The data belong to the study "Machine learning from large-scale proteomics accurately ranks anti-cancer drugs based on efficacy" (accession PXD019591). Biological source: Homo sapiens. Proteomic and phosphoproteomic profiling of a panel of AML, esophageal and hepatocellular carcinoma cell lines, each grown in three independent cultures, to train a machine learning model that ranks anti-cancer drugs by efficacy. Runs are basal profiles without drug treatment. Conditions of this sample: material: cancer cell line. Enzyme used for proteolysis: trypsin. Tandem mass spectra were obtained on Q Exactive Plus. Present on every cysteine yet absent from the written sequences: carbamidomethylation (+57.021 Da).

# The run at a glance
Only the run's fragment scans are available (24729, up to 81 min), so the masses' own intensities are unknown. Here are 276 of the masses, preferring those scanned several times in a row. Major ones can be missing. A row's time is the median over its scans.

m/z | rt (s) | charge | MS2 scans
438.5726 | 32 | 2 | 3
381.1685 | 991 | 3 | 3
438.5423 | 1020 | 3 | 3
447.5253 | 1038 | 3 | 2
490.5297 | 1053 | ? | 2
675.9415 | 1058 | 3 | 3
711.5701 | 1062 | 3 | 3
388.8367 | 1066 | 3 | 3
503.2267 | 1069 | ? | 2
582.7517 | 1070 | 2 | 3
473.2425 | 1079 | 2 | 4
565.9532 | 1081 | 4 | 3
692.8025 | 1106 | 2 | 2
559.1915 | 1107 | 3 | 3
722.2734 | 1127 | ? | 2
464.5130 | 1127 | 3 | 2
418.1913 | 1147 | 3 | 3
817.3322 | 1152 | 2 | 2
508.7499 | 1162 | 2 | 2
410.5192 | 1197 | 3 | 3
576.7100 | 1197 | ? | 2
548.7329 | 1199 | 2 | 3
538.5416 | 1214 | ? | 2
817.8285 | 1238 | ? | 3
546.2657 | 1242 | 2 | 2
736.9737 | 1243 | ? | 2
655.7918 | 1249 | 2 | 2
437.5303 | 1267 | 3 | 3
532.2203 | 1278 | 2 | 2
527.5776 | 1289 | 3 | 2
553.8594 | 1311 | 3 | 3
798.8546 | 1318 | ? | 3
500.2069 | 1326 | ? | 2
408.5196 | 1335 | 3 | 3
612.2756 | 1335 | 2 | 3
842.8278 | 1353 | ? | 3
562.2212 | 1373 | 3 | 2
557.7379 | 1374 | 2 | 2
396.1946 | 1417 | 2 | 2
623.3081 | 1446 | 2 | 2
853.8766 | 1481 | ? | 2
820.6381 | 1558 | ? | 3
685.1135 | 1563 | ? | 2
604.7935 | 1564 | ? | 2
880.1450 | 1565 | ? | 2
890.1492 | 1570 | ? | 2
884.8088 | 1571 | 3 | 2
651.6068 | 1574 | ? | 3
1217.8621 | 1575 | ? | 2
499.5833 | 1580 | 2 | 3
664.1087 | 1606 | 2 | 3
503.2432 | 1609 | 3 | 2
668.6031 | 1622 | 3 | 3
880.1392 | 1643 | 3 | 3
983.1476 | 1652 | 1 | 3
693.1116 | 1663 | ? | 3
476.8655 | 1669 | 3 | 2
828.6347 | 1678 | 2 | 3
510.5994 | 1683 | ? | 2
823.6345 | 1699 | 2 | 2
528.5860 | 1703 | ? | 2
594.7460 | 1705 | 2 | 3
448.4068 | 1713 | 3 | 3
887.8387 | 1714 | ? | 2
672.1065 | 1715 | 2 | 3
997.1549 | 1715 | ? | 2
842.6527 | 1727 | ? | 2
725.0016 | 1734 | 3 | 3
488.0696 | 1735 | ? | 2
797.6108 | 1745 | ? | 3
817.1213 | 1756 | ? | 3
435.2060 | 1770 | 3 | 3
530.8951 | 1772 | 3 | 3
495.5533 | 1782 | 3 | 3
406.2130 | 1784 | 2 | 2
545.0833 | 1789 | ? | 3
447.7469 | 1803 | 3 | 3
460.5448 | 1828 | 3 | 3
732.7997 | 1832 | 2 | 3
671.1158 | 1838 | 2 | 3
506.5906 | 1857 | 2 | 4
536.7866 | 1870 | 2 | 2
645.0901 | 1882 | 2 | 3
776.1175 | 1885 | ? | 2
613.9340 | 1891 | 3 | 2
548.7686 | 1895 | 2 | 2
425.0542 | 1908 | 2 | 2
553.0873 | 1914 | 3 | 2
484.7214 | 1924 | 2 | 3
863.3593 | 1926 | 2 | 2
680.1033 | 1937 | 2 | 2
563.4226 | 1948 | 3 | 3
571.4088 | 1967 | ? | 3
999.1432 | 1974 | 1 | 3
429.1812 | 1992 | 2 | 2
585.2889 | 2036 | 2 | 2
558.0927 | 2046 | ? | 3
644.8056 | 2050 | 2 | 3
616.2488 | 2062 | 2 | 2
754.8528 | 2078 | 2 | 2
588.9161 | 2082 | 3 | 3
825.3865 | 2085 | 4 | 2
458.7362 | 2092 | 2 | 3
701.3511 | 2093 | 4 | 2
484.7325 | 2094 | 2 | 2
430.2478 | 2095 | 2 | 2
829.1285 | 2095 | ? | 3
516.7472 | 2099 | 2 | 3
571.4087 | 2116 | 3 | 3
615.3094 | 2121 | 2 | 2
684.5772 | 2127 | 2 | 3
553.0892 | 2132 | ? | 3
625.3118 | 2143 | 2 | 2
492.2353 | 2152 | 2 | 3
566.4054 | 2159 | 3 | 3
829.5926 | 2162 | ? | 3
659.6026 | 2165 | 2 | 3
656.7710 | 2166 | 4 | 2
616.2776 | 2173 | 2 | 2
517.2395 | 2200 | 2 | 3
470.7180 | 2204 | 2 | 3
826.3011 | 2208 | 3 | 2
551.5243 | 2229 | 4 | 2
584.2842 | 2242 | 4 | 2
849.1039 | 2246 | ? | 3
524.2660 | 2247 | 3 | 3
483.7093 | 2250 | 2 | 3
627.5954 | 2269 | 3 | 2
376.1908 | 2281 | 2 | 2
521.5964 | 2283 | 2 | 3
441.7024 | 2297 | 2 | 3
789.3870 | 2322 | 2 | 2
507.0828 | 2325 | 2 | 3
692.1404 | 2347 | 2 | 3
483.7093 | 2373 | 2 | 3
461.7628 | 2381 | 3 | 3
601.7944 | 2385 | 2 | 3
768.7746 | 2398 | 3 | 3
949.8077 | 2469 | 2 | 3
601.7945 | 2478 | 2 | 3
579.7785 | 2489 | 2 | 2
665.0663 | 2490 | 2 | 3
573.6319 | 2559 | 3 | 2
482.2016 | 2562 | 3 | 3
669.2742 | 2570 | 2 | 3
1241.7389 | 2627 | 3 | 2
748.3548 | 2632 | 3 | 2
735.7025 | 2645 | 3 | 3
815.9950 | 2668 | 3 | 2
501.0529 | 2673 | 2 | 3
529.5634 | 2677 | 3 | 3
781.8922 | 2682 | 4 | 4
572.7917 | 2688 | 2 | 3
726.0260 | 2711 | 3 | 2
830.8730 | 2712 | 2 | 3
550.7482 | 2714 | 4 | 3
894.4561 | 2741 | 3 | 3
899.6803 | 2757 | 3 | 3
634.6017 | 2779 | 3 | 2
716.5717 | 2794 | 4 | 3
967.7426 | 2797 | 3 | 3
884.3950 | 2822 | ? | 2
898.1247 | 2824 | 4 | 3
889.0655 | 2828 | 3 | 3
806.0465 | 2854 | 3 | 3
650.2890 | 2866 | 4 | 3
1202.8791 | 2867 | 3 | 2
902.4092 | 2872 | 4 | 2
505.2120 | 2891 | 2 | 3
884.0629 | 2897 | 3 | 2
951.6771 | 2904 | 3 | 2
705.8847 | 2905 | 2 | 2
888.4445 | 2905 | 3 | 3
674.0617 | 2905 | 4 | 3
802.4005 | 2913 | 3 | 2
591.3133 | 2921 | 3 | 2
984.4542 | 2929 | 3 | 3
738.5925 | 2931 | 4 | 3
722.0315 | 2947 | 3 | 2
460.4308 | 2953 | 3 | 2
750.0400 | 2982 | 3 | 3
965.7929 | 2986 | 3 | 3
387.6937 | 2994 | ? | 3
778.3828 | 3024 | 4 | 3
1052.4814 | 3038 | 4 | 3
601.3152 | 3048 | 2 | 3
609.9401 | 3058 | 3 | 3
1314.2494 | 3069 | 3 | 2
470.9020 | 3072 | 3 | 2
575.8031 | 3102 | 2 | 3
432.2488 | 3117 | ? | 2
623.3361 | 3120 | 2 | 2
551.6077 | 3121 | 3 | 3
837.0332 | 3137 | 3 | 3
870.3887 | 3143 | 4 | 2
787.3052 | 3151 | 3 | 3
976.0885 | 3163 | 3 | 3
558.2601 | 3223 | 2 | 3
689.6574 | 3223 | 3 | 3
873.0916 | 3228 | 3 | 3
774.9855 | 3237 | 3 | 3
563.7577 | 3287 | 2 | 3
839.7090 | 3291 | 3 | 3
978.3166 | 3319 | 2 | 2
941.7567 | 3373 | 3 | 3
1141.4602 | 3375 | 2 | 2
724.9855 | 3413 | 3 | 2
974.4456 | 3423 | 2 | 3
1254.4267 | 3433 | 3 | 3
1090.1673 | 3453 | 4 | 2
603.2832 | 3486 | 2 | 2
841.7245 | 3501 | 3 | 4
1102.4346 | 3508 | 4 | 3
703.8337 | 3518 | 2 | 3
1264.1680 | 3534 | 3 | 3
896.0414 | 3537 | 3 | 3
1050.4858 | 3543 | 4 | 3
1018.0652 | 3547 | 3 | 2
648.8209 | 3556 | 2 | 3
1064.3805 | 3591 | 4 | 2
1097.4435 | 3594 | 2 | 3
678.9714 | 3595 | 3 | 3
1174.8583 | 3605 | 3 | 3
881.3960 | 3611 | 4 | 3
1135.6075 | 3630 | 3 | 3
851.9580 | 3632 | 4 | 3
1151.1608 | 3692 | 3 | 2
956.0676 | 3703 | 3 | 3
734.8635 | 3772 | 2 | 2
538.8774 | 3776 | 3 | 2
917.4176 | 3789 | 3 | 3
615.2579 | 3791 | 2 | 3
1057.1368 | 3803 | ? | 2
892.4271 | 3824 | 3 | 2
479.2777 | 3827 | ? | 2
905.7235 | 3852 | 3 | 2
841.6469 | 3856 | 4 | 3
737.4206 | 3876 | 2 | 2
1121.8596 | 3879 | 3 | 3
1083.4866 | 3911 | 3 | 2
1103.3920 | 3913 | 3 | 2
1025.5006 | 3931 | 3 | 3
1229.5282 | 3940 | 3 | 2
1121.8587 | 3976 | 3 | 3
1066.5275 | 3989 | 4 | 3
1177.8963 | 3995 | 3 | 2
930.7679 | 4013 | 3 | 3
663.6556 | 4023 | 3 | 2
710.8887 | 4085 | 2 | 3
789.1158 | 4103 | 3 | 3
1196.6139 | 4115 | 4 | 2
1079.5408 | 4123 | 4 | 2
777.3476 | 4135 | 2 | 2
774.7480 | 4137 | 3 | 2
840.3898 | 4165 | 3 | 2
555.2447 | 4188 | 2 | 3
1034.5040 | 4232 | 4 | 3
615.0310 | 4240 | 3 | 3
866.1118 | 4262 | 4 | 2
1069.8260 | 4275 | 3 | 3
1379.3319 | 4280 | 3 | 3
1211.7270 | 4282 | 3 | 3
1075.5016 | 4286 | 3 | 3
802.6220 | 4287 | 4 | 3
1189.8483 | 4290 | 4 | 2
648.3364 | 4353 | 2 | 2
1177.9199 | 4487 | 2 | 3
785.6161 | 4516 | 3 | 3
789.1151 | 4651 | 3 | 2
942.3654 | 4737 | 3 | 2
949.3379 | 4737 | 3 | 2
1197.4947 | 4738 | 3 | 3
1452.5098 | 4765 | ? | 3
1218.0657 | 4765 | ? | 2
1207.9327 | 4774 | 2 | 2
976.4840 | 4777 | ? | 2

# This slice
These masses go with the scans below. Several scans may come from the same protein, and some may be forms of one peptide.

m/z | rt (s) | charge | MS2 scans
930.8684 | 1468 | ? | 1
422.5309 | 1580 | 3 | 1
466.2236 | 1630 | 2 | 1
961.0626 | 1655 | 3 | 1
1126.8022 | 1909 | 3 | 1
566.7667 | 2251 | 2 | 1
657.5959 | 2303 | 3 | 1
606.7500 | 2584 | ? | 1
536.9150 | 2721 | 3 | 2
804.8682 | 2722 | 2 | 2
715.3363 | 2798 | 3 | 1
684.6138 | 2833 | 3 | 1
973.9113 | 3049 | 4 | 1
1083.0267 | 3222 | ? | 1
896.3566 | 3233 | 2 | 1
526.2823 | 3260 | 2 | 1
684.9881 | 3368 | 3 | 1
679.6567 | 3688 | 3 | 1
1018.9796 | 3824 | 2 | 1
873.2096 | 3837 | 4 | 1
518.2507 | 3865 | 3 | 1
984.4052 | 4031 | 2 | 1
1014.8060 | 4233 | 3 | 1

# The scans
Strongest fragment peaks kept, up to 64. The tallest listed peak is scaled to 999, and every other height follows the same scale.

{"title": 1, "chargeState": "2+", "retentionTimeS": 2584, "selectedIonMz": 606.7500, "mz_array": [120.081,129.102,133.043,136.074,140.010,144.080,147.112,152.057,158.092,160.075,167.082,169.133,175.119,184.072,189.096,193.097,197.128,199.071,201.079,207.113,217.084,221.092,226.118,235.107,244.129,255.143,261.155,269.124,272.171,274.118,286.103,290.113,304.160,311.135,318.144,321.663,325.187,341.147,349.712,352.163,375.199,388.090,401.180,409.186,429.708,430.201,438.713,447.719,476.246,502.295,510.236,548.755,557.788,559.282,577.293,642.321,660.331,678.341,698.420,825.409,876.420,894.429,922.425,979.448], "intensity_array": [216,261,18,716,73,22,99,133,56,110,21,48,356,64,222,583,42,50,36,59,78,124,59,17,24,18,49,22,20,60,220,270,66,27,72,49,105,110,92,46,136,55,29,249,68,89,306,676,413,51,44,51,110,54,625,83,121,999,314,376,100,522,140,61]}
Peaks accounted for:
ion	m/z
y1 +R	175.119
y2 +E	304.160
y3 +A	375.199
y4 +T	476.246
y5 +T	577.293
y6 +T	678.341
y7 +F	825.409
b2 +GY	221.092
b3 +S(ph)	388.090
y1-NH3	158.092
y5-H2O	559.282
y6-H2O	660.331
y8-H3PO4	894.429
y8-H3PO4^2	447.719
b3-H3PO4	290.113
a2	193.097
imm F	120.081
imm Y	136.074
Top hit: GYS(ph)FTTTAER
Confidence in the match: almost certain, 99%

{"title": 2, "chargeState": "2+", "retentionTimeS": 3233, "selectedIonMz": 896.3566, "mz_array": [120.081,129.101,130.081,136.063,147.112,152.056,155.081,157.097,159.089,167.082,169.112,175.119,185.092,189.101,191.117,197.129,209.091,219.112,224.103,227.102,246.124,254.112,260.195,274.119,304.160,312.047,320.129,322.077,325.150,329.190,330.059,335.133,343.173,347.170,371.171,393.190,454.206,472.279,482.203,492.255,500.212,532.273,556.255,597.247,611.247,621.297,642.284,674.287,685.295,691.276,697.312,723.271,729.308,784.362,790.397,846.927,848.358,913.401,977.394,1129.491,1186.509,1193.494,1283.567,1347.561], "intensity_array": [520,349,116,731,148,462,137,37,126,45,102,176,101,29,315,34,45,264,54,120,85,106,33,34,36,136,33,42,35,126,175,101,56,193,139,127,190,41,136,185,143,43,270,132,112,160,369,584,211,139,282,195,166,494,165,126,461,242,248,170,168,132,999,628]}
Peaks accounted for:
ion	m/z
y1 +R	175.119
y3 +AM(ox)	393.190
y4 +Y	556.255
y5 +E	685.295
y6 +Y	848.358
y7 +E	977.394
y11^2	723.271
b2 +FA	219.112
b3 +Q	347.170
y3-CH4SO	329.190
y4-CH4SO	492.255
y5-CH4SO	621.297
y6-CH4SO	784.362
y7-CH4SO	913.401
y9-H3PO4	1193.494
y9-H3PO4^2	597.247
y11-H3PO4	1347.561
y11-H3PO4^2	674.287
y11-CH4SO^2	691.276
a2	191.117
int(PGS(ph))	322.077
imm F	120.081
Top hit: FAQPGS(ph)FEYEYAM(ox)R
Confidence in the match: almost certain, 99%

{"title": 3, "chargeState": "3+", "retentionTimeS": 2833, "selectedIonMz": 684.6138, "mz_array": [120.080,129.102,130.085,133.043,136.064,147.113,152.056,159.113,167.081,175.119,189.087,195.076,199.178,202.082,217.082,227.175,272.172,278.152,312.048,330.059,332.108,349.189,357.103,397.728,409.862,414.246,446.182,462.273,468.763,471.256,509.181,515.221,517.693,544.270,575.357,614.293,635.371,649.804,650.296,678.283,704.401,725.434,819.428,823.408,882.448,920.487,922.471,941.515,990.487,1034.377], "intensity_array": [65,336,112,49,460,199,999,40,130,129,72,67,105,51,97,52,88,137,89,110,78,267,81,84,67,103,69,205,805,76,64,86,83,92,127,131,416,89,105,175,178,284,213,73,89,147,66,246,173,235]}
Peaks accounted for:
ion	m/z
y1 +K	147.113
y2 +M	278.152
y3 +A	349.189
y4 +I	462.273
y5 +I	575.357
y6 +E	704.401
y7 +D	819.428
b4	515.221
b5 +Y	678.283
y1-H2O	129.102
y1-NH3	130.085
b9-H3PO4	1034.377
b9-H3PO4^2	517.693
a2	202.082
int(DTD)	332.108
Top hit: NDREYDS(ph)GDTDEIIAMK
Confidence in the match: almost certain, 99%

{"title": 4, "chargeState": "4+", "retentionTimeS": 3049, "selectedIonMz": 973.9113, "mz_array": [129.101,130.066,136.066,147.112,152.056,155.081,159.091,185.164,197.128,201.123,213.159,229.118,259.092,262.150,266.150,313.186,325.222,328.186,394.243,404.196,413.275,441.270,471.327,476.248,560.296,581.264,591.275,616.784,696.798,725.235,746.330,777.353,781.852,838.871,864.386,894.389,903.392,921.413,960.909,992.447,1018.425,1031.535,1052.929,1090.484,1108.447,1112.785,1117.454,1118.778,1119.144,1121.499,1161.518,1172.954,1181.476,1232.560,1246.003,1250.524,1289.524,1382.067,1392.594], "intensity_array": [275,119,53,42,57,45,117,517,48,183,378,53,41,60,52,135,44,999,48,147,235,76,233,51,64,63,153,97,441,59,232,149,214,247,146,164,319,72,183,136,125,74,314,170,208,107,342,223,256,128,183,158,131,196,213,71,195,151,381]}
Peaks accounted for:
ion	m/z
y1 +K	147.112
y3 +PC	404.196
y4 +R	560.296
y8	1090.484
y9 +A	1161.518
y9^2	581.264
y10 +A	1232.560
y10^2	616.784
y11 +C	1392.594
y11^2	696.798
y12^2 +V	746.330
y13^2 +A	781.852
y14^2 +N	838.871
y15^2 +E	903.392
y16^2 +D	960.909
y17^2 +D	1018.425
b2 +VL	213.159
b3 +D	328.186
b4 +I	441.270
b9	1031.535
y1-H2O	129.101
y15-H2O^2	894.389
y18-H3PO4^2	1052.929
y19-H3PO4^2	1117.454
y22-H3PO4^2	1246.003
y23-H3PO4^2	1289.524
a2	185.164
a4	413.275
int(LD-CO)	201.123
int(LD)	229.118
int(EE)	259.092
int(PSK)	313.186
int(PSKY)	476.248
int(PSKYD)	591.275
int(PSKYDW)	777.353
imm W	159.091
Top hit: VLDIPSKYDWSGAEES(ph)DDENAVCAAQNCQRPCK
Confidence in the match: almost certain, 99%

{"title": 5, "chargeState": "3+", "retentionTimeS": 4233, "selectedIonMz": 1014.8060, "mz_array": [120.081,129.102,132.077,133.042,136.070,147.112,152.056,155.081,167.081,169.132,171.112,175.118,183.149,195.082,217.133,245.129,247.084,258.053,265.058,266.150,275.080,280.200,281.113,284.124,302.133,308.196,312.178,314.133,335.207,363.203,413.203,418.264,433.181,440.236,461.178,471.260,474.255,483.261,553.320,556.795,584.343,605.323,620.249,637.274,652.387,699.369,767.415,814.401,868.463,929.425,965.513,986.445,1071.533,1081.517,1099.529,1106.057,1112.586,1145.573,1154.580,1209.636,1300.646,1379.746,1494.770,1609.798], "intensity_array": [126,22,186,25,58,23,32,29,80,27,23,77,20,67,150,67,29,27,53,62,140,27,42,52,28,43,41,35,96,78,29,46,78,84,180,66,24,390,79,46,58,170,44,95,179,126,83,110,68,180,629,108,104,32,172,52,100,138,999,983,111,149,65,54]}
Peaks accounted for:
ion	m/z
y1 +K	147.112
y8	965.513
y8^2	483.261
y9 +F	1112.586
y9^2	556.795
y10 +P	1209.636
y10^2	605.323
y1-H2O	129.102
y8-H2O^2	474.255
imm F	120.081
Top hit: MEGYPWWPCLVYNHPFDGTFIREK
Confidence in the match: about even, 60%

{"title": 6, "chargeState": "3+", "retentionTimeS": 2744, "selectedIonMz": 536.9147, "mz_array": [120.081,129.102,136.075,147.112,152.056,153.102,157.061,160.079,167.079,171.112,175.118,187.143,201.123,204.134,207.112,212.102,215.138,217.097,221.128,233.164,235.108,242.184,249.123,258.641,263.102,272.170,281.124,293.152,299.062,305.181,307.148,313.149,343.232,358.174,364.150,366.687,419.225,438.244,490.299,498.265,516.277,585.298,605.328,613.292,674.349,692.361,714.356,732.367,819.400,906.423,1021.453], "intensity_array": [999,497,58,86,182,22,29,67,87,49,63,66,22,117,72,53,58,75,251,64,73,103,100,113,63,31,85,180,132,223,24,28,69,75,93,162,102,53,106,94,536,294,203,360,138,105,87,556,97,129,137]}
Peaks accounted for:
ion	m/z
y1 +K	147.112
y2 +G	204.134
y3 +T	305.181
y4 +N	419.225
y5 +P	516.277
y5^2	258.641
b2 +KL	242.184
b3 +T	343.232
b4 +F	490.299
b5 +D	605.328
b6 +S	692.361
y1-H2O	129.102
y5-H2O	498.265
y6-H3PO4	585.298
y6-H3PO4^2	293.152
y7-H3PO4	732.367
y7-H3PO4^2	366.687
y8-H3PO4	819.400
y9-H3PO4	906.423
y10-H3PO4	1021.453
b6-H2O	674.349
int(LT-CO)	187.143
int(SF-CO)	207.112
int(PN)	212.102
int(LT)	215.138
int(SF-H2O)	217.097
int(TF-CO)	221.128
int(SF)	235.108
int(TF)	249.123
int(FD)	263.102
int(PNT)	313.149
int(TFD)	364.150
imm F	120.081
Top hit: KLTFDSSFS(ph)PNTGK
Confidence in the match: almost certain, 99%

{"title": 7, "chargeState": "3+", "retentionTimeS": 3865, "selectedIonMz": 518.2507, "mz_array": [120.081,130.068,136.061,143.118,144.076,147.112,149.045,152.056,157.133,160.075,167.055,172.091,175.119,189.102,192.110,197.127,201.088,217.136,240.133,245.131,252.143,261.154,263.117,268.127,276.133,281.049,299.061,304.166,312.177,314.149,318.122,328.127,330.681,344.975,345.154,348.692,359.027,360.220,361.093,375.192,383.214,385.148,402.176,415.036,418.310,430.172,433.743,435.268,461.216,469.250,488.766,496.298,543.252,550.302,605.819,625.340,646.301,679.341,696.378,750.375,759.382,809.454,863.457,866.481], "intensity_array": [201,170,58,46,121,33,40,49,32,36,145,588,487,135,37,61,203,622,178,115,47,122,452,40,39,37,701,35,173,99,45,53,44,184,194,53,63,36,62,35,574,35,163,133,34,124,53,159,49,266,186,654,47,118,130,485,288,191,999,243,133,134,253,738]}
Peaks accounted for:
ion	m/z
y1 +R	175.119
y2 +H	312.177
y3 +A	383.214
y3^2	192.110
y4 +L	496.298
y5 +E	625.340
y6 +A	696.378
y6^2	348.692
y7 +L	809.454
y8 +G	866.481
y8^2	433.743
b2 +ML	245.131
y5-H2O^2	304.166
y9-H2O^2	488.766
y11-H3PO4^2	605.819
b3-H3PO4	314.149
b4-H3PO4	461.216
b6-H3PO4	646.301
b7-H3PO4	759.382
a2	217.136
int(AE)	201.088
int(FQ)	276.133
imm F	120.081
Top hit: MLS(ph)FQGLAELAHR
Confidence in the match: almost certain, 99%

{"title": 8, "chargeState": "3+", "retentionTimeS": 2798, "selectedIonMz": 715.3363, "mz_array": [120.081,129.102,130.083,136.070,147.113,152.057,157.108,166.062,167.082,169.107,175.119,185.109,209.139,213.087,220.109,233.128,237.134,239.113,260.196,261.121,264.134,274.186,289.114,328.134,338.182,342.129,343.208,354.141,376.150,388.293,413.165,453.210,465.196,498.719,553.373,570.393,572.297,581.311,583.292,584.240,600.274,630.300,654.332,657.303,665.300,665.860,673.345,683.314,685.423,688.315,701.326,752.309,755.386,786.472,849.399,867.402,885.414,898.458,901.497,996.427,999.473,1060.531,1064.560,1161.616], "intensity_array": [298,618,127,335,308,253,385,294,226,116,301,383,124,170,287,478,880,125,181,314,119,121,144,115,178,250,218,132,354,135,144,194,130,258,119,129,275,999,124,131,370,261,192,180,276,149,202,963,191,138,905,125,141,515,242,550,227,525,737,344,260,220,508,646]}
Peaks accounted for:
ion	m/z
y1 +K	147.113
y2 +I	260.196
y3 +K	388.293
y8	999.473
y10^2 +PY	630.300
b2 +VH	237.134
b3 +T	338.182
b4 +D	453.210
b5 +F	600.274
b6 +T	701.326
b8 +PS	885.414
y1-H2O	129.102
y5-H3PO4	570.393
y6-H3PO4	685.423
y7-H3PO4	786.472
y8-H3PO4	901.497
y9-H3PO4	1064.560
y10-H3PO4	1161.616
y10-H3PO4^2	581.311
y11-NH3^2	665.300
y12-H3PO4^2	673.345
b6-H2O	683.314
b8-H2O	867.402
a2	209.139
int(PY-CO)	233.128
int(HT)	239.113
int(PY)	261.121
int(HTD)	354.141
int(PYD)	376.150
int(TDFT)	465.196
imm F	120.081
Top hit: VHTDFTPSPYDTDS(ph)LKIK
Confidence in the match: almost certain, 98%

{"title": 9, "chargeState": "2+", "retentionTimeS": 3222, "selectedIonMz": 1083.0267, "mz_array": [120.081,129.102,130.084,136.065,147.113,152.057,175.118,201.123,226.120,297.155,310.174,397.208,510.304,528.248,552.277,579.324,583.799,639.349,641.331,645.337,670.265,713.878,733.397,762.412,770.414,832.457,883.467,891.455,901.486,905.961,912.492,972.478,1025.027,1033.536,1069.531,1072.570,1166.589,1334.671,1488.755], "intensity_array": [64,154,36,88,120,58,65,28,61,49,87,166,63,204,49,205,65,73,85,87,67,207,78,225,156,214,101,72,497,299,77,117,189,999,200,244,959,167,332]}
Peaks accounted for:
ion	m/z
y1 +K	147.113
y2 +Y	310.174
y3 +S	397.208
y4 +M	528.248
y5 +I	641.331
y8 +PSF	972.478
y9 +P	1069.531
y10 +P	1166.589
y10^2	583.799
y12 +PA	1334.671
y14 +PG	1488.755
b5	510.304
y1-H2O	129.102
y1-NH3	130.084
y18-H3PO4^2	905.961
b3-NH3	297.155
b6-H3PO4	579.324
b8-H3PO4	733.397
b10-H3PO4	901.486
b15-H3PO4^2	713.878
b16-H3PO4^2	770.414
int(GPA)	226.120
int(PPPSFI)	639.349
imm F	120.081
Top hit: KQGPVS(ph)PGPAPPPSFIMSYK
Confidence in the match: almost certain, 99%

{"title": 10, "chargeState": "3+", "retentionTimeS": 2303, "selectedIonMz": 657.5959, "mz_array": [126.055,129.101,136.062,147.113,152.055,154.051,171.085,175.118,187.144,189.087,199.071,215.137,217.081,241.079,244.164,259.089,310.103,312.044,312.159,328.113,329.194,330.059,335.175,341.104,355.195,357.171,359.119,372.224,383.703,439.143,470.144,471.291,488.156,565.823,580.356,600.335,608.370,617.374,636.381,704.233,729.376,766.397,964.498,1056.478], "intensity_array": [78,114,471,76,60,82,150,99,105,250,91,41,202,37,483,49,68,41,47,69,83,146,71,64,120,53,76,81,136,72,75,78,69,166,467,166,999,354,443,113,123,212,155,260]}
Peaks accounted for:
ion	m/z
y1 +K	147.113
y2 +P	244.164
y3 +Q	372.224
y4 +V	471.291
y5 +E	600.335
y6 +E	729.376
b2 +SE	217.081
b6	704.233
y1-H2O	129.101
y3-NH3	355.195
y9-H3PO4	1056.478
b2-H2O	199.071
b3-H2O	328.113
a2	189.087
int(EDN)	359.119
Top hit: SEEDNEIES(ph)EEEVQPK
Confidence in the match: almost certain, 99%

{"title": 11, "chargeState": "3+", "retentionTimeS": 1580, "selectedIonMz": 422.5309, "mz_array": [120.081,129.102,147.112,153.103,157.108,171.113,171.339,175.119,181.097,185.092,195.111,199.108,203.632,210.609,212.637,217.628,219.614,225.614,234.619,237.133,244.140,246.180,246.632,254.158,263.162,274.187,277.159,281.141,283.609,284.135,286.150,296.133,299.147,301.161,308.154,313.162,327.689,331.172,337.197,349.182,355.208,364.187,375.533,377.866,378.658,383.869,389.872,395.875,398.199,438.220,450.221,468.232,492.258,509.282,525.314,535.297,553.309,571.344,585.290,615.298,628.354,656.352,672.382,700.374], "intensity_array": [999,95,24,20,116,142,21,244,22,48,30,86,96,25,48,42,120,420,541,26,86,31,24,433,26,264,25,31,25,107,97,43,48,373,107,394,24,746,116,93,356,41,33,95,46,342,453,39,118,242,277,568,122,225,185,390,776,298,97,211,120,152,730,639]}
Peaks accounted for:
ion	m/z
y1 +R	175.119
y4^2 +HSS(ph)	283.609
b2 +RP	254.158
b3 +T	355.208
b5 +PT	553.309
b5^2	277.159
b6 +F	700.374
y1-H2O	157.108
y2-H3PO4	244.140
y3-H3PO4	331.172
y4-H3PO4	468.232
y4-H3PO4^2	234.619
y5-H3PO4	615.298
y5-H3PO4^2	308.154
b2-NH3	237.133
b3-H2O	337.197
b4-H2O^2	217.628
b5-H2O	535.297
a5	525.314
a6	672.382
p-H3PO4^3	389.872
int(PT-CO)	171.113
int(PT-H2O)	181.097
int(PT)	199.108
imm F	120.081
Top hit: RPTPTFHSS(ph)R
Confidence in the match: highly likely, 85%
Next best: RPTPTFHS(ph)SR (less likely, 15%)
The peaks do not settle the modification site.

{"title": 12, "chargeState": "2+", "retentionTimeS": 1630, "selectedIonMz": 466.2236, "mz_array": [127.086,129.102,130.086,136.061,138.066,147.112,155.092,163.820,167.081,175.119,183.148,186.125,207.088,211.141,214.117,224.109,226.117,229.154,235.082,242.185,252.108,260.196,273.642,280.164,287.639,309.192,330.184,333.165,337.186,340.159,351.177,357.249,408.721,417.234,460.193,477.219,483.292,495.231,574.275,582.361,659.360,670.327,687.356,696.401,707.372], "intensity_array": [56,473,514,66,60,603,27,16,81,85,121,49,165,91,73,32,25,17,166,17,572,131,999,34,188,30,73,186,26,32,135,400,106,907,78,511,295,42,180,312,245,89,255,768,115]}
Peaks accounted for:
ion	m/z
y1 +K	147.112
y2 +L	260.196
y3 +P	357.249
b2 +HN	252.108
b3 +V	351.177
y1-H2O	129.102
y1-NH3	130.086
y2-H2O	242.185
y5-H3PO4	483.292
y6-H3PO4	582.361
y7-H3PO4	696.401
b2-NH3	235.082
b3-H2O	333.165
b5-H3PO4	477.219
b6-H3PO4	574.275
b6-H3PO4^2	287.639
b7-H3PO4	687.356
p-H3PO4^2	417.234
int(PL-CO)	183.148
int(NV-CO)	186.125
int(PL)	211.141
int(NV)	214.117
Top hit: HNVGS(ph)PLK
Confidence in the match: almost certain, 99%

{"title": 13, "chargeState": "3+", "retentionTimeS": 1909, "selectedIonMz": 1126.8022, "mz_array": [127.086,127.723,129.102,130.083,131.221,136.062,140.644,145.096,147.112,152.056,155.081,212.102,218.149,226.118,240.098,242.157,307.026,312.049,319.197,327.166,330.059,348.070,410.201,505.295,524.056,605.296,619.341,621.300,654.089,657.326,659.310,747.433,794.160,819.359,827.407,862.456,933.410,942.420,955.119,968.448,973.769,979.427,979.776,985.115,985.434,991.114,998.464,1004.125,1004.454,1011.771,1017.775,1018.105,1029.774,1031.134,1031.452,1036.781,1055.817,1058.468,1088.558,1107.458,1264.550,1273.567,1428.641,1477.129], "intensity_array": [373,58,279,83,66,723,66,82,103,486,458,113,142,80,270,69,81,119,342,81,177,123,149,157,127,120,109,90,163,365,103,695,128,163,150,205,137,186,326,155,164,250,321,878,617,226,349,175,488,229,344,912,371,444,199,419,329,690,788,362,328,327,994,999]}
Peaks accounted for:
ion	m/z
y1 +K	147.112
y2 +A	218.149
y3 +T	319.197
y5 +SV	505.295
y6 +N	619.341
y7 +K	747.433
y8 +D	862.456
y10 +PE	1088.558
b4	327.166
y1-H2O	129.102
y12-H3PO4^2	659.310
y21-H3PO4^2	1107.458
y24-H3PO4^2	1264.550
b2-H2O	155.081
b3-H2O	212.102
b7-H2O	621.300
b20-H3PO4^2	933.410
a2	145.096
int(PPSQ)	410.201
Top hit: ATGPPSQNSNIGTGRGS(ph)EGDCS(ph)PEDKNSVTAK
Confidence in the match: about even, 60%
Next best: ATGPPSQNSNIGT(ph)GRGSEGDCS(ph)PEDKNSVTAK (less likely, 25%)
The peaks do not settle the modification site.

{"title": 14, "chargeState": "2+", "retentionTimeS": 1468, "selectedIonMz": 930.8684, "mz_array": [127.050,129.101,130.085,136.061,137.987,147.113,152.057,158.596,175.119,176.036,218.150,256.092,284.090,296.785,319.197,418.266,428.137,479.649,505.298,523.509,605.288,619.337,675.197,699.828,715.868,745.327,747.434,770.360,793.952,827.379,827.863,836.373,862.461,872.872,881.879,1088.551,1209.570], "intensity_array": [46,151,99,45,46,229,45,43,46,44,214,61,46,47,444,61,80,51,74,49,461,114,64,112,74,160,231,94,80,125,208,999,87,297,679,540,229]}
Peaks accounted for:
ion	m/z
y1 +K	147.113
y2 +A	218.150
y3 +T	319.197
y4 +V	418.266
y5 +S	505.298
y6 +N	619.337
y7 +K	747.434
y8 +D	862.461
y10 +PE	1088.551
y1-H2O	129.101
y1-NH3	130.085
y14-H3PO4^2	745.327
b2-H2O	127.050
b3-H2O	256.092
b5-H2O	428.137
b7-H3PO4	675.197
p-H3PO4^2	881.879
Top hit: GSEGDCS(ph)PEDKNSVTAK
Confidence in the match: highly likely, 95%
Next best: GS(ph)EGDCSPEDKNSVTAK (less likely, 5%)
The peaks do not settle the modification site.

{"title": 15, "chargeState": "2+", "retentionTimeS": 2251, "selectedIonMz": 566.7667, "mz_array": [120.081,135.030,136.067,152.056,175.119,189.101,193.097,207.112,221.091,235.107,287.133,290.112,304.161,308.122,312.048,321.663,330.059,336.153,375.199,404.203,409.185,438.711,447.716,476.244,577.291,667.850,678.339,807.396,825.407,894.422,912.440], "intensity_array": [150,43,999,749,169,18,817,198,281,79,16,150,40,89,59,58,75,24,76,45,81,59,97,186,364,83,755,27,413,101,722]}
Relative to scan 1, the neutral mass is about 79.97 Da lighter. The peaks in common include scan 1's b2, y1, y2, y3, y4, y5, y6 and y7. Shifted by that mass: that scan's b3 to 308.122.
Peaks accounted for:
ion	m/z
y1 +R	175.119
y2 +E	304.161
y3 +A	375.199
y4 +T	476.244
y5 +T	577.291
y6 +T	678.339
y7 +F	825.407
y8 +S	912.440
b2 +GY	221.091
b3 +S	308.122
y2-NH3	287.133
y7-H2O	807.396
y7-H2O^2	404.203
y8-H2O	894.422
y8-H2O^2	447.716
b3-H2O	290.112
a2	193.097
int(SF-CO)	207.112
int(SF)	235.107
int(SFT)	336.153
imm F	120.081
Top hit: GYSFTTTAER
Confidence in the match: almost certain, 99%

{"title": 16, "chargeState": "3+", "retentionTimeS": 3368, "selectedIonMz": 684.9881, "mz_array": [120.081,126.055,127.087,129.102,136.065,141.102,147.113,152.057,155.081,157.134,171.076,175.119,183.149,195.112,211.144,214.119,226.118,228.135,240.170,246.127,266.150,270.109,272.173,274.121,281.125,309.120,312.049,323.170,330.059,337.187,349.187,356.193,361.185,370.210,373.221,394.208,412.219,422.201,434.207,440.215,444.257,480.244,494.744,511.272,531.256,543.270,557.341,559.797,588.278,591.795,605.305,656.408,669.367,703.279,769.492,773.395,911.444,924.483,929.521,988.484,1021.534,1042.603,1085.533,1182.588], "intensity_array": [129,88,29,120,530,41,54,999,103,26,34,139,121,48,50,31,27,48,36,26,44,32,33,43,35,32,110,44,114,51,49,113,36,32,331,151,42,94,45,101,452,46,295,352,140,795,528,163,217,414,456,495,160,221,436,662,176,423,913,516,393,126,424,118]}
Peaks accounted for:
ion	m/z
y1 +K	147.113
y8	988.484
y8^2	494.744
y9 +P	1085.533
y9^2	543.270
y10 +P	1182.588
y10^2	591.795
b7	703.279
y1-H2O	129.102
y4-CH4SO	480.244
y8-CH4SO	924.483
y9-CH4SO	1021.534
y9-CH4SO^2	511.272
y10-CH4SO^2	559.797
b7-H3PO4	605.305
b9-H3PO4	773.395
int(GPA)	226.118
int(PAP)	266.150
int(PGPA)	323.170
imm F	120.081
Top hit: QGPVS(ph)PGPAPPPSFIM(ox)SYK
Confidence in the match: highly likely, 90%
Probable second peptide in the scan: GDGPICLVLAPTR (2+, m/z 684.87): y1 175.119, y3 373.221, b5 440.215, y4 444.257, y5 557.341, y6 656.408, y7 769.492, y8 929.521, y9 1042.603

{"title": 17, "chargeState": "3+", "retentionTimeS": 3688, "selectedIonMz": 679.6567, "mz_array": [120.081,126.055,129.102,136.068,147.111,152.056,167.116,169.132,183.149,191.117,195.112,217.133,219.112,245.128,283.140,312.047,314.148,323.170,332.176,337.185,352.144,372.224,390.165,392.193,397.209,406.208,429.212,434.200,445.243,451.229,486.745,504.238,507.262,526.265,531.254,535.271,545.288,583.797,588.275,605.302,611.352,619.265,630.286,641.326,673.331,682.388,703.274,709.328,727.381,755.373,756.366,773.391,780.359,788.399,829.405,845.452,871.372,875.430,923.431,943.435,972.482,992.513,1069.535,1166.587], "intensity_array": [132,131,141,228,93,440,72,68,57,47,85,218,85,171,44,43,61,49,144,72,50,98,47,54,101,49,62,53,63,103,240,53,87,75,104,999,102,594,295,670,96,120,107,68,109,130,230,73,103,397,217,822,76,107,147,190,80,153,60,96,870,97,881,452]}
Against scan 16, this peptide measures about 15.99 Da lighter. Shared peaks include scan 16's b7 and y1. Moved by the same mass, divided by the ion's charge: scan 16's y8 to 972.482, y8^2 to 486.745, y9 to 1069.535, y9^2 to 535.271, y10 to 1166.587.
Peaks accounted for:
ion	m/z
y1 +K	147.111
y3 +SY	397.209
y5 +IM	641.326
y6 +F	788.399
y7 +S	875.430
y8 +P	972.482
y8^2	486.745
y9 +P	1069.535
y9^2	535.271
y10 +P	1166.587
y10^2	583.797
b3 +QGP	283.140
b7	703.274
b9 +PA	871.372
y1-H2O	129.102
y7-H2O^2	429.212
y9-H2O^2	526.265
b5-H3PO4	451.229
b7-H3PO4	605.302
b9-H3PO4	773.391
int(PP-CO)	167.116
int(PP)	195.112
int(PGPA)	323.170
int(PSFI)	445.243
int(PPSFIM)	673.331
imm F	120.081
Top hit: QGPVS(ph)PGPAPPPSFIMSYK
Confidence in the match: almost certain, 99%

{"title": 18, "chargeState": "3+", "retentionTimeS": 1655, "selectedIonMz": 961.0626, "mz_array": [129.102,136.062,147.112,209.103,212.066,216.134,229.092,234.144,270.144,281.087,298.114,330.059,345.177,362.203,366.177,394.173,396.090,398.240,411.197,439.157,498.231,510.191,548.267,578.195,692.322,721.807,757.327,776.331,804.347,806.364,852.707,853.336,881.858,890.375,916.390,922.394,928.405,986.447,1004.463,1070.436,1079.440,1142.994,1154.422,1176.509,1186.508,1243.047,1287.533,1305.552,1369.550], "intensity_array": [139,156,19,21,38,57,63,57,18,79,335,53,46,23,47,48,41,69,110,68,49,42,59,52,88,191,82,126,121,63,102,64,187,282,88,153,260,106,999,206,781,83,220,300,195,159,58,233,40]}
Peaks accounted for:
ion	m/z
y1 +K	147.112
y2 +S	234.144
y3 +Q	362.203
y5 +GE	548.267
y7 +GS	692.322
y8 +N	806.364
y10 +PT	1004.463
y12 +GD	1176.509
y13 +E	1305.552
y14^2 +H	721.807
y15^2 +A	757.327
y21^2	1079.440
b2 +NN	229.092
b3 +S(ph)	396.090
b15^2	853.336
y1-H2O	129.102
y2-H2O	216.134
y3-NH3	345.177
y9-NH3	890.375
y10-H2O	986.447
y13-H2O	1287.533
y21-H2O^2	1070.436
b2-NH3	212.066
b3-H3PO4	298.114
b4-H3PO4	411.197
b5-H3PO4	498.231
b5-H2O	578.195
b15-H3PO4^2	804.347
p-H3PO4^3	928.405
int(AH)	209.103
int(S(ph)L)	281.087
int(HEGD)	439.157
Top hit: NNS(ph)LSKPDDSTEAHEGDPTNGSGEQSK
Confidence in the match: almost certain, 98%

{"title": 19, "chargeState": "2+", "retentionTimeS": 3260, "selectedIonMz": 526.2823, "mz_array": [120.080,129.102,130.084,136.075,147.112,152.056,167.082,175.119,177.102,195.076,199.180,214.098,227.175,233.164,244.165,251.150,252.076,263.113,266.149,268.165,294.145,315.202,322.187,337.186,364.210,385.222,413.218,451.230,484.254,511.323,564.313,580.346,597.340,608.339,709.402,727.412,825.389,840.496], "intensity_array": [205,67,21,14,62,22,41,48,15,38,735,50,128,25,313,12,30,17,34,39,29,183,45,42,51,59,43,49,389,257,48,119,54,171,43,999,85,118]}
Peaks accounted for:
ion	m/z
y1 +K	147.112
y2 +P	244.165
y3 +A	315.202
y5 +PV	511.323
y7 +FS(ph)	825.389
b2 +II	227.175
y1-H2O	129.102
y1-NH3	130.084
y6-H3PO4	580.346
y7-H3PO4	727.412
y7-H3PO4^2	364.210
y8-H3PO4	840.496
a2	199.180
int(PVA)	268.165
imm F	120.080
Top hit: IIFS(ph)PVAPK
Confidence in the match: almost certain, 99%

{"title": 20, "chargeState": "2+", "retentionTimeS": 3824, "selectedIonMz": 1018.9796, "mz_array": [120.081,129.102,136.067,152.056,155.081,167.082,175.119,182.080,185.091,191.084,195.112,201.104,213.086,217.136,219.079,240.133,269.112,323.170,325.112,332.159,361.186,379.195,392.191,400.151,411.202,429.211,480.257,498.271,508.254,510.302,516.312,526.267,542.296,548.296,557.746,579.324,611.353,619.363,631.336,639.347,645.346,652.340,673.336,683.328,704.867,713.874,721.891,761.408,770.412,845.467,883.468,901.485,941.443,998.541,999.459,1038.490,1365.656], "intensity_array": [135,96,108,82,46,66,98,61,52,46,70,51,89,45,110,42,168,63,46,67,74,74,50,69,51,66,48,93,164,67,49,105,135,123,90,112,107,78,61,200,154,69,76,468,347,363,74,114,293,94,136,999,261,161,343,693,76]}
Against scan 9, the neutral mass is about 128.09 Da lighter. Recurring here: that scan's b5. Shifted by that mass: that scan's y2 to 182.080 (y1 here), y3 to 269.112 (y2 here), y4 to 400.151 (y3 here), y9 to 941.443 (y8 here), y10 to 1038.490 (y9 here).
Peaks accounted for:
ion	m/z
y1 +Y	182.080
y2 +S	269.112
y3 +M	400.151
y8	941.443
y9 +P	1038.490
b5	510.302
b10	999.459
b2-NH3	240.133
b6-H3PO4	579.324
b10-H3PO4	901.485
b11-H3PO4	998.541
b12-H3PO4^2	548.296
b15-H3PO4^2	713.874
b16-H3PO4^2	770.412
int(GP)	155.081
int(PS-H2O)	167.082
int(PS)	185.091
int(MS-CO)	191.084
int(PP)	195.112
int(MS)	219.079
int(PGPA)	323.170
int(PSF)	332.159
int(PPPS)	379.195
int(PPSF)	429.211
int(PPSFI)	542.296
int(PPPSFI)	639.347
int(PPSFIM)	673.336
imm F	120.081
Top hit: KQGPVS(ph)PGPAPPPSFIMSY
Confidence in the match: almost certain, 99%

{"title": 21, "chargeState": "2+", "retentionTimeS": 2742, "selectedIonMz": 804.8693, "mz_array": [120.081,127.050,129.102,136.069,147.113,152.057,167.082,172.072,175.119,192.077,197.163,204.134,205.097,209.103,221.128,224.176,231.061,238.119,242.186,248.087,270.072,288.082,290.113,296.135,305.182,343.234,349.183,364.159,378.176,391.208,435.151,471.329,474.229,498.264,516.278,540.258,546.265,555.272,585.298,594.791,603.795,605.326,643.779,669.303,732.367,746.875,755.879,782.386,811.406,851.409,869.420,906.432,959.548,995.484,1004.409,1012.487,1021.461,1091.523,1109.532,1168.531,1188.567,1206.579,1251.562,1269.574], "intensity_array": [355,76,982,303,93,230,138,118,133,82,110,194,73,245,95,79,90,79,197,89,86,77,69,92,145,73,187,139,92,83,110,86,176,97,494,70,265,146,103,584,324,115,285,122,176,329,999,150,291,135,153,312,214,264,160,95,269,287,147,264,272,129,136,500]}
The same neutral mass as scan 6, in a different charge state and at about the same time. Shared peaks include that scan's b2, b3, b5, y1, y2, y3 and y5.
Peaks accounted for:
ion	m/z
y1 +K	147.113
y2 +G	204.134
y3 +T	305.182
y5 +PN	516.278
y9	1004.409
b2 +KL	242.186
b3 +T	343.234
b5 +FD	605.326
y1-H2O	129.102
y5-H2O	498.264
y6-H3PO4	585.298
y7-H3PO4	732.367
y9-H3PO4	906.432
y10-H3PO4	1021.461
y11-H3PO4	1168.531
y12-H3PO4	1269.574
b2-H2O	224.176
b9-H3PO4	995.484
b11-H3PO4	1206.579
b11-H3PO4^2	603.795
b11-H2O^2	643.779
p-H3PO4^2	755.879
imm F	120.081
Top hit: KLTFDSSFS(ph)PNTGK
Confidence in the match: almost certain, 98%

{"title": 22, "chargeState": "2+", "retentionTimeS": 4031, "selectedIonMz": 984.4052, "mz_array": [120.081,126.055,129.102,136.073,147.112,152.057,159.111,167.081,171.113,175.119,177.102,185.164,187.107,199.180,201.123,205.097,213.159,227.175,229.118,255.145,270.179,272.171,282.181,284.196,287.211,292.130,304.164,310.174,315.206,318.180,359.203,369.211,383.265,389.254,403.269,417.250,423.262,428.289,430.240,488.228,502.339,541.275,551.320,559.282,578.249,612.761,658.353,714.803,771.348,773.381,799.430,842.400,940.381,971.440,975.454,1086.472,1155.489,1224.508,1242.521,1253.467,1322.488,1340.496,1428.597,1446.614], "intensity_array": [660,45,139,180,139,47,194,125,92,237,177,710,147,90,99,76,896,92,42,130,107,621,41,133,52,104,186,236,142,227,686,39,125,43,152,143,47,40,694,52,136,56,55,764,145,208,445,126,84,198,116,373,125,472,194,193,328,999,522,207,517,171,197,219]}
Peaks accounted for:
ion	m/z
y1 +R	175.119
y2 +P	272.171
y3 +S	359.203
y4 +A	430.240
y5 +E	559.282
y6 +V	658.353
y7 +D	773.381
y8 +S(ph)	940.381
b2 +VL	213.159
b4 +LG	383.265
y2-NH3	255.145
y5-H2O	541.275
y8-H3PO4	842.400
y9-H3PO4	971.440
y10-H3PO4	1086.472
y11-H3PO4	1253.467
y12-H3PO4	1340.496
a2	185.164
int(LG)	171.113
int(GF-CO)	177.102
int(LL-CO)	199.180
int(VE-CO)	201.123
int(GF)	205.097
int(LL)	227.175
int(VE)	229.118
int(LLG)	284.196
int(GFS)	292.130
int(LGF)	318.180
imm F	120.081
Top hit: VLLGFSS(ph)DES(ph)DVEASPR
Confidence in the match: highly likely, 85%
Next best: VLLGFS(ph)SDES(ph)DVEASPR (less likely, 15%)
The peaks do not settle the modification site.

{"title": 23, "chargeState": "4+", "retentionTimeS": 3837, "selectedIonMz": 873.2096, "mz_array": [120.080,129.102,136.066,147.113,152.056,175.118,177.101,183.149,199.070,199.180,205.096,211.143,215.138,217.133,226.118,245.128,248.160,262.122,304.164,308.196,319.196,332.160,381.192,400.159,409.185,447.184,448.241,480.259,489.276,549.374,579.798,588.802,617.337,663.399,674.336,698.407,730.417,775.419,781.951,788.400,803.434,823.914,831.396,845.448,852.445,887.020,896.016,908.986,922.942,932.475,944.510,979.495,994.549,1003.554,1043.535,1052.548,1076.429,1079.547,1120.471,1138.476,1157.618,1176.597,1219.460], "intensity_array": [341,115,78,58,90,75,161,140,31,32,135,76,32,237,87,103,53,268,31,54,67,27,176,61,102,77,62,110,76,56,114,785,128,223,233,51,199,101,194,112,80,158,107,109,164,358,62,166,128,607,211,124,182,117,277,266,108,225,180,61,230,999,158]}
Peaks accounted for:
ion	m/z
y1 +R	175.118
y4 +QVS	489.276
y5 +Q	617.337
y6 +L	730.417
y7 +D	845.448
y8 +S	932.475
y9 +F	1079.547
y10 +P	1176.597
y10^2	588.802
b5	549.374
b15^2	852.445
b16^2 +L	908.986
b17^2 +A	944.510
b19^2 +SE	1052.548
b21^2 +PI	1157.618
y10-H2O^2	579.798
b19-H3PO4^2	1003.554
b19-H2O^2	1043.535
int(LP-CO)	183.149
int(LP)	211.143
int(LT)	215.138
int(PF-CO)	217.133
int(QP)	226.118
int(PF)	245.128
int(LPP)	308.196
int(PFS)	332.160
int(PFSD)	447.184
imm F	120.080
Top hit: KLPPLPS(ph)LTSQPHQVLASEPIPFSDLQQVSR
Confidence in the match: about even, 40%
Next best: KLPPLPSLTS(ph)QPHQVLASEPIPFSDLQQVSR (less likely, 30%); KLPPLPSLT(ph)SQPHQVLASEPIPFSDLQQVSR (less likely, 20%)
The peaks do not settle the modification site.

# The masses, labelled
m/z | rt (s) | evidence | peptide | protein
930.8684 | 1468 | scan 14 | GSEGDCS(ph)PEDKNSVTAK (site uncertain) | GPATCH8
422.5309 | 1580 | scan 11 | RPTPTFHSS(ph)R (site uncertain) | MACF1
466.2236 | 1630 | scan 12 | HNVGS(ph)PLK | MSH6
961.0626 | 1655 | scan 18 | NNS(ph)LSKPDDSTEAHEGDPTNGSGEQSK | SAMSN1
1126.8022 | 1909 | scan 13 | ATGPPSQNSNIGTGRGS(ph)EGDCS(ph)PEDKNSVTAK (site uncertain) | GPATCH8
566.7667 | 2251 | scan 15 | GYSFTTTAER | ACTG1 (or a close relative)
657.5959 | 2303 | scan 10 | SEEDNEIES(ph)EEEVQPK | MSH6
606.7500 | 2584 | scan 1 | GYS(ph)FTTTAER | ACTG1 (or a close relative)
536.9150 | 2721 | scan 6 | KLTFDSSFS(ph)PNTGK | VDAC1
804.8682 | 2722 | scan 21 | KLTFDSSFS(ph)PNTGK | VDAC1
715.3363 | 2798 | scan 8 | VHTDFTPSPYDTDS(ph)LKIK | SAMSN1 (or a close relative)
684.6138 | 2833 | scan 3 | NDREYDS(ph)GDTDEIIAMK | NOL8
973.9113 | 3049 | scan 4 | VLDIPSKYDWSGAEES(ph)DDENAVCAAQNCQRPCK | KDM5A
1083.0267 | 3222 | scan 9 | KQGPVS(ph)PGPAPPPSFIMSYK | KDM5A
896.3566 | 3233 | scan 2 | FAQPGS(ph)FEYEYAM(ox)R | NONO
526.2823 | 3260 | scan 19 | IIFS(ph)PVAPK | OGT
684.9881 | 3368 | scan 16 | QGPVS(ph)PGPAPPPSFIM(ox)SYK | KDM5A
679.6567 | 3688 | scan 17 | QGPVS(ph)PGPAPPPSFIMSYK | KDM5A
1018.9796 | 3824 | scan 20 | KQGPVS(ph)PGPAPPPSFIMSY | KDM5A
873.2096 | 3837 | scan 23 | KLPPLPS(ph)LTSQPHQVLASEPIPFSDLQQVSR (site uncertain) | LAMTOR1
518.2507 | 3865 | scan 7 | MLS(ph)FQGLAELAHR | OGT
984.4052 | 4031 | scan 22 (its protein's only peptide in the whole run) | VLLGFSS(ph)DES(ph)DVEASPR (site uncertain) | LEMD3 (rests on one peptide)
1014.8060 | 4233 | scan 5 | MEGYPWWPCLVYNHPFDGTFIREK (uncertain) | MSH6, if the peptide is right

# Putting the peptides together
- Scans 4, 9, 16, 17 and 20: 4 peptides of Lysine-specific demethylase 5A (KDM5A, P29375). These scans cover residues 1588-1620 and 1661-1680 of its 1690 residues.
- Scans 7 and 19: 2 peptides of UDP-N-acetylglucosamine--peptide N-acetylglucosaminyltransferase 110 kDa subunit (OGT, O15294). These scans cover residues 18-30 and 900-908 of its 1046 residues.
- Scans 8 and 18: 2 peptides of SAM domain-containing protein SAMSN-1 (SAMSN1, Q9NSI8). These scans cover residues 32-58 and 170-187 of its 373 residues. 1 of the peptides could also come from a close relative.
- Scans 10 and 12: 2 peptides of DNA mismatch repair protein Msh6 (MSH6, P52701). These scans cover residues 219-234 and 826-833 of its 1360 residues. Scan 5 may belong here too.
- Scans 13 and 14: 2 peptides of G patch domain-containing protein 8 (GPATCH8, Q9UKJ3). These scans cover residues 1060-1091 of its 1502 residues.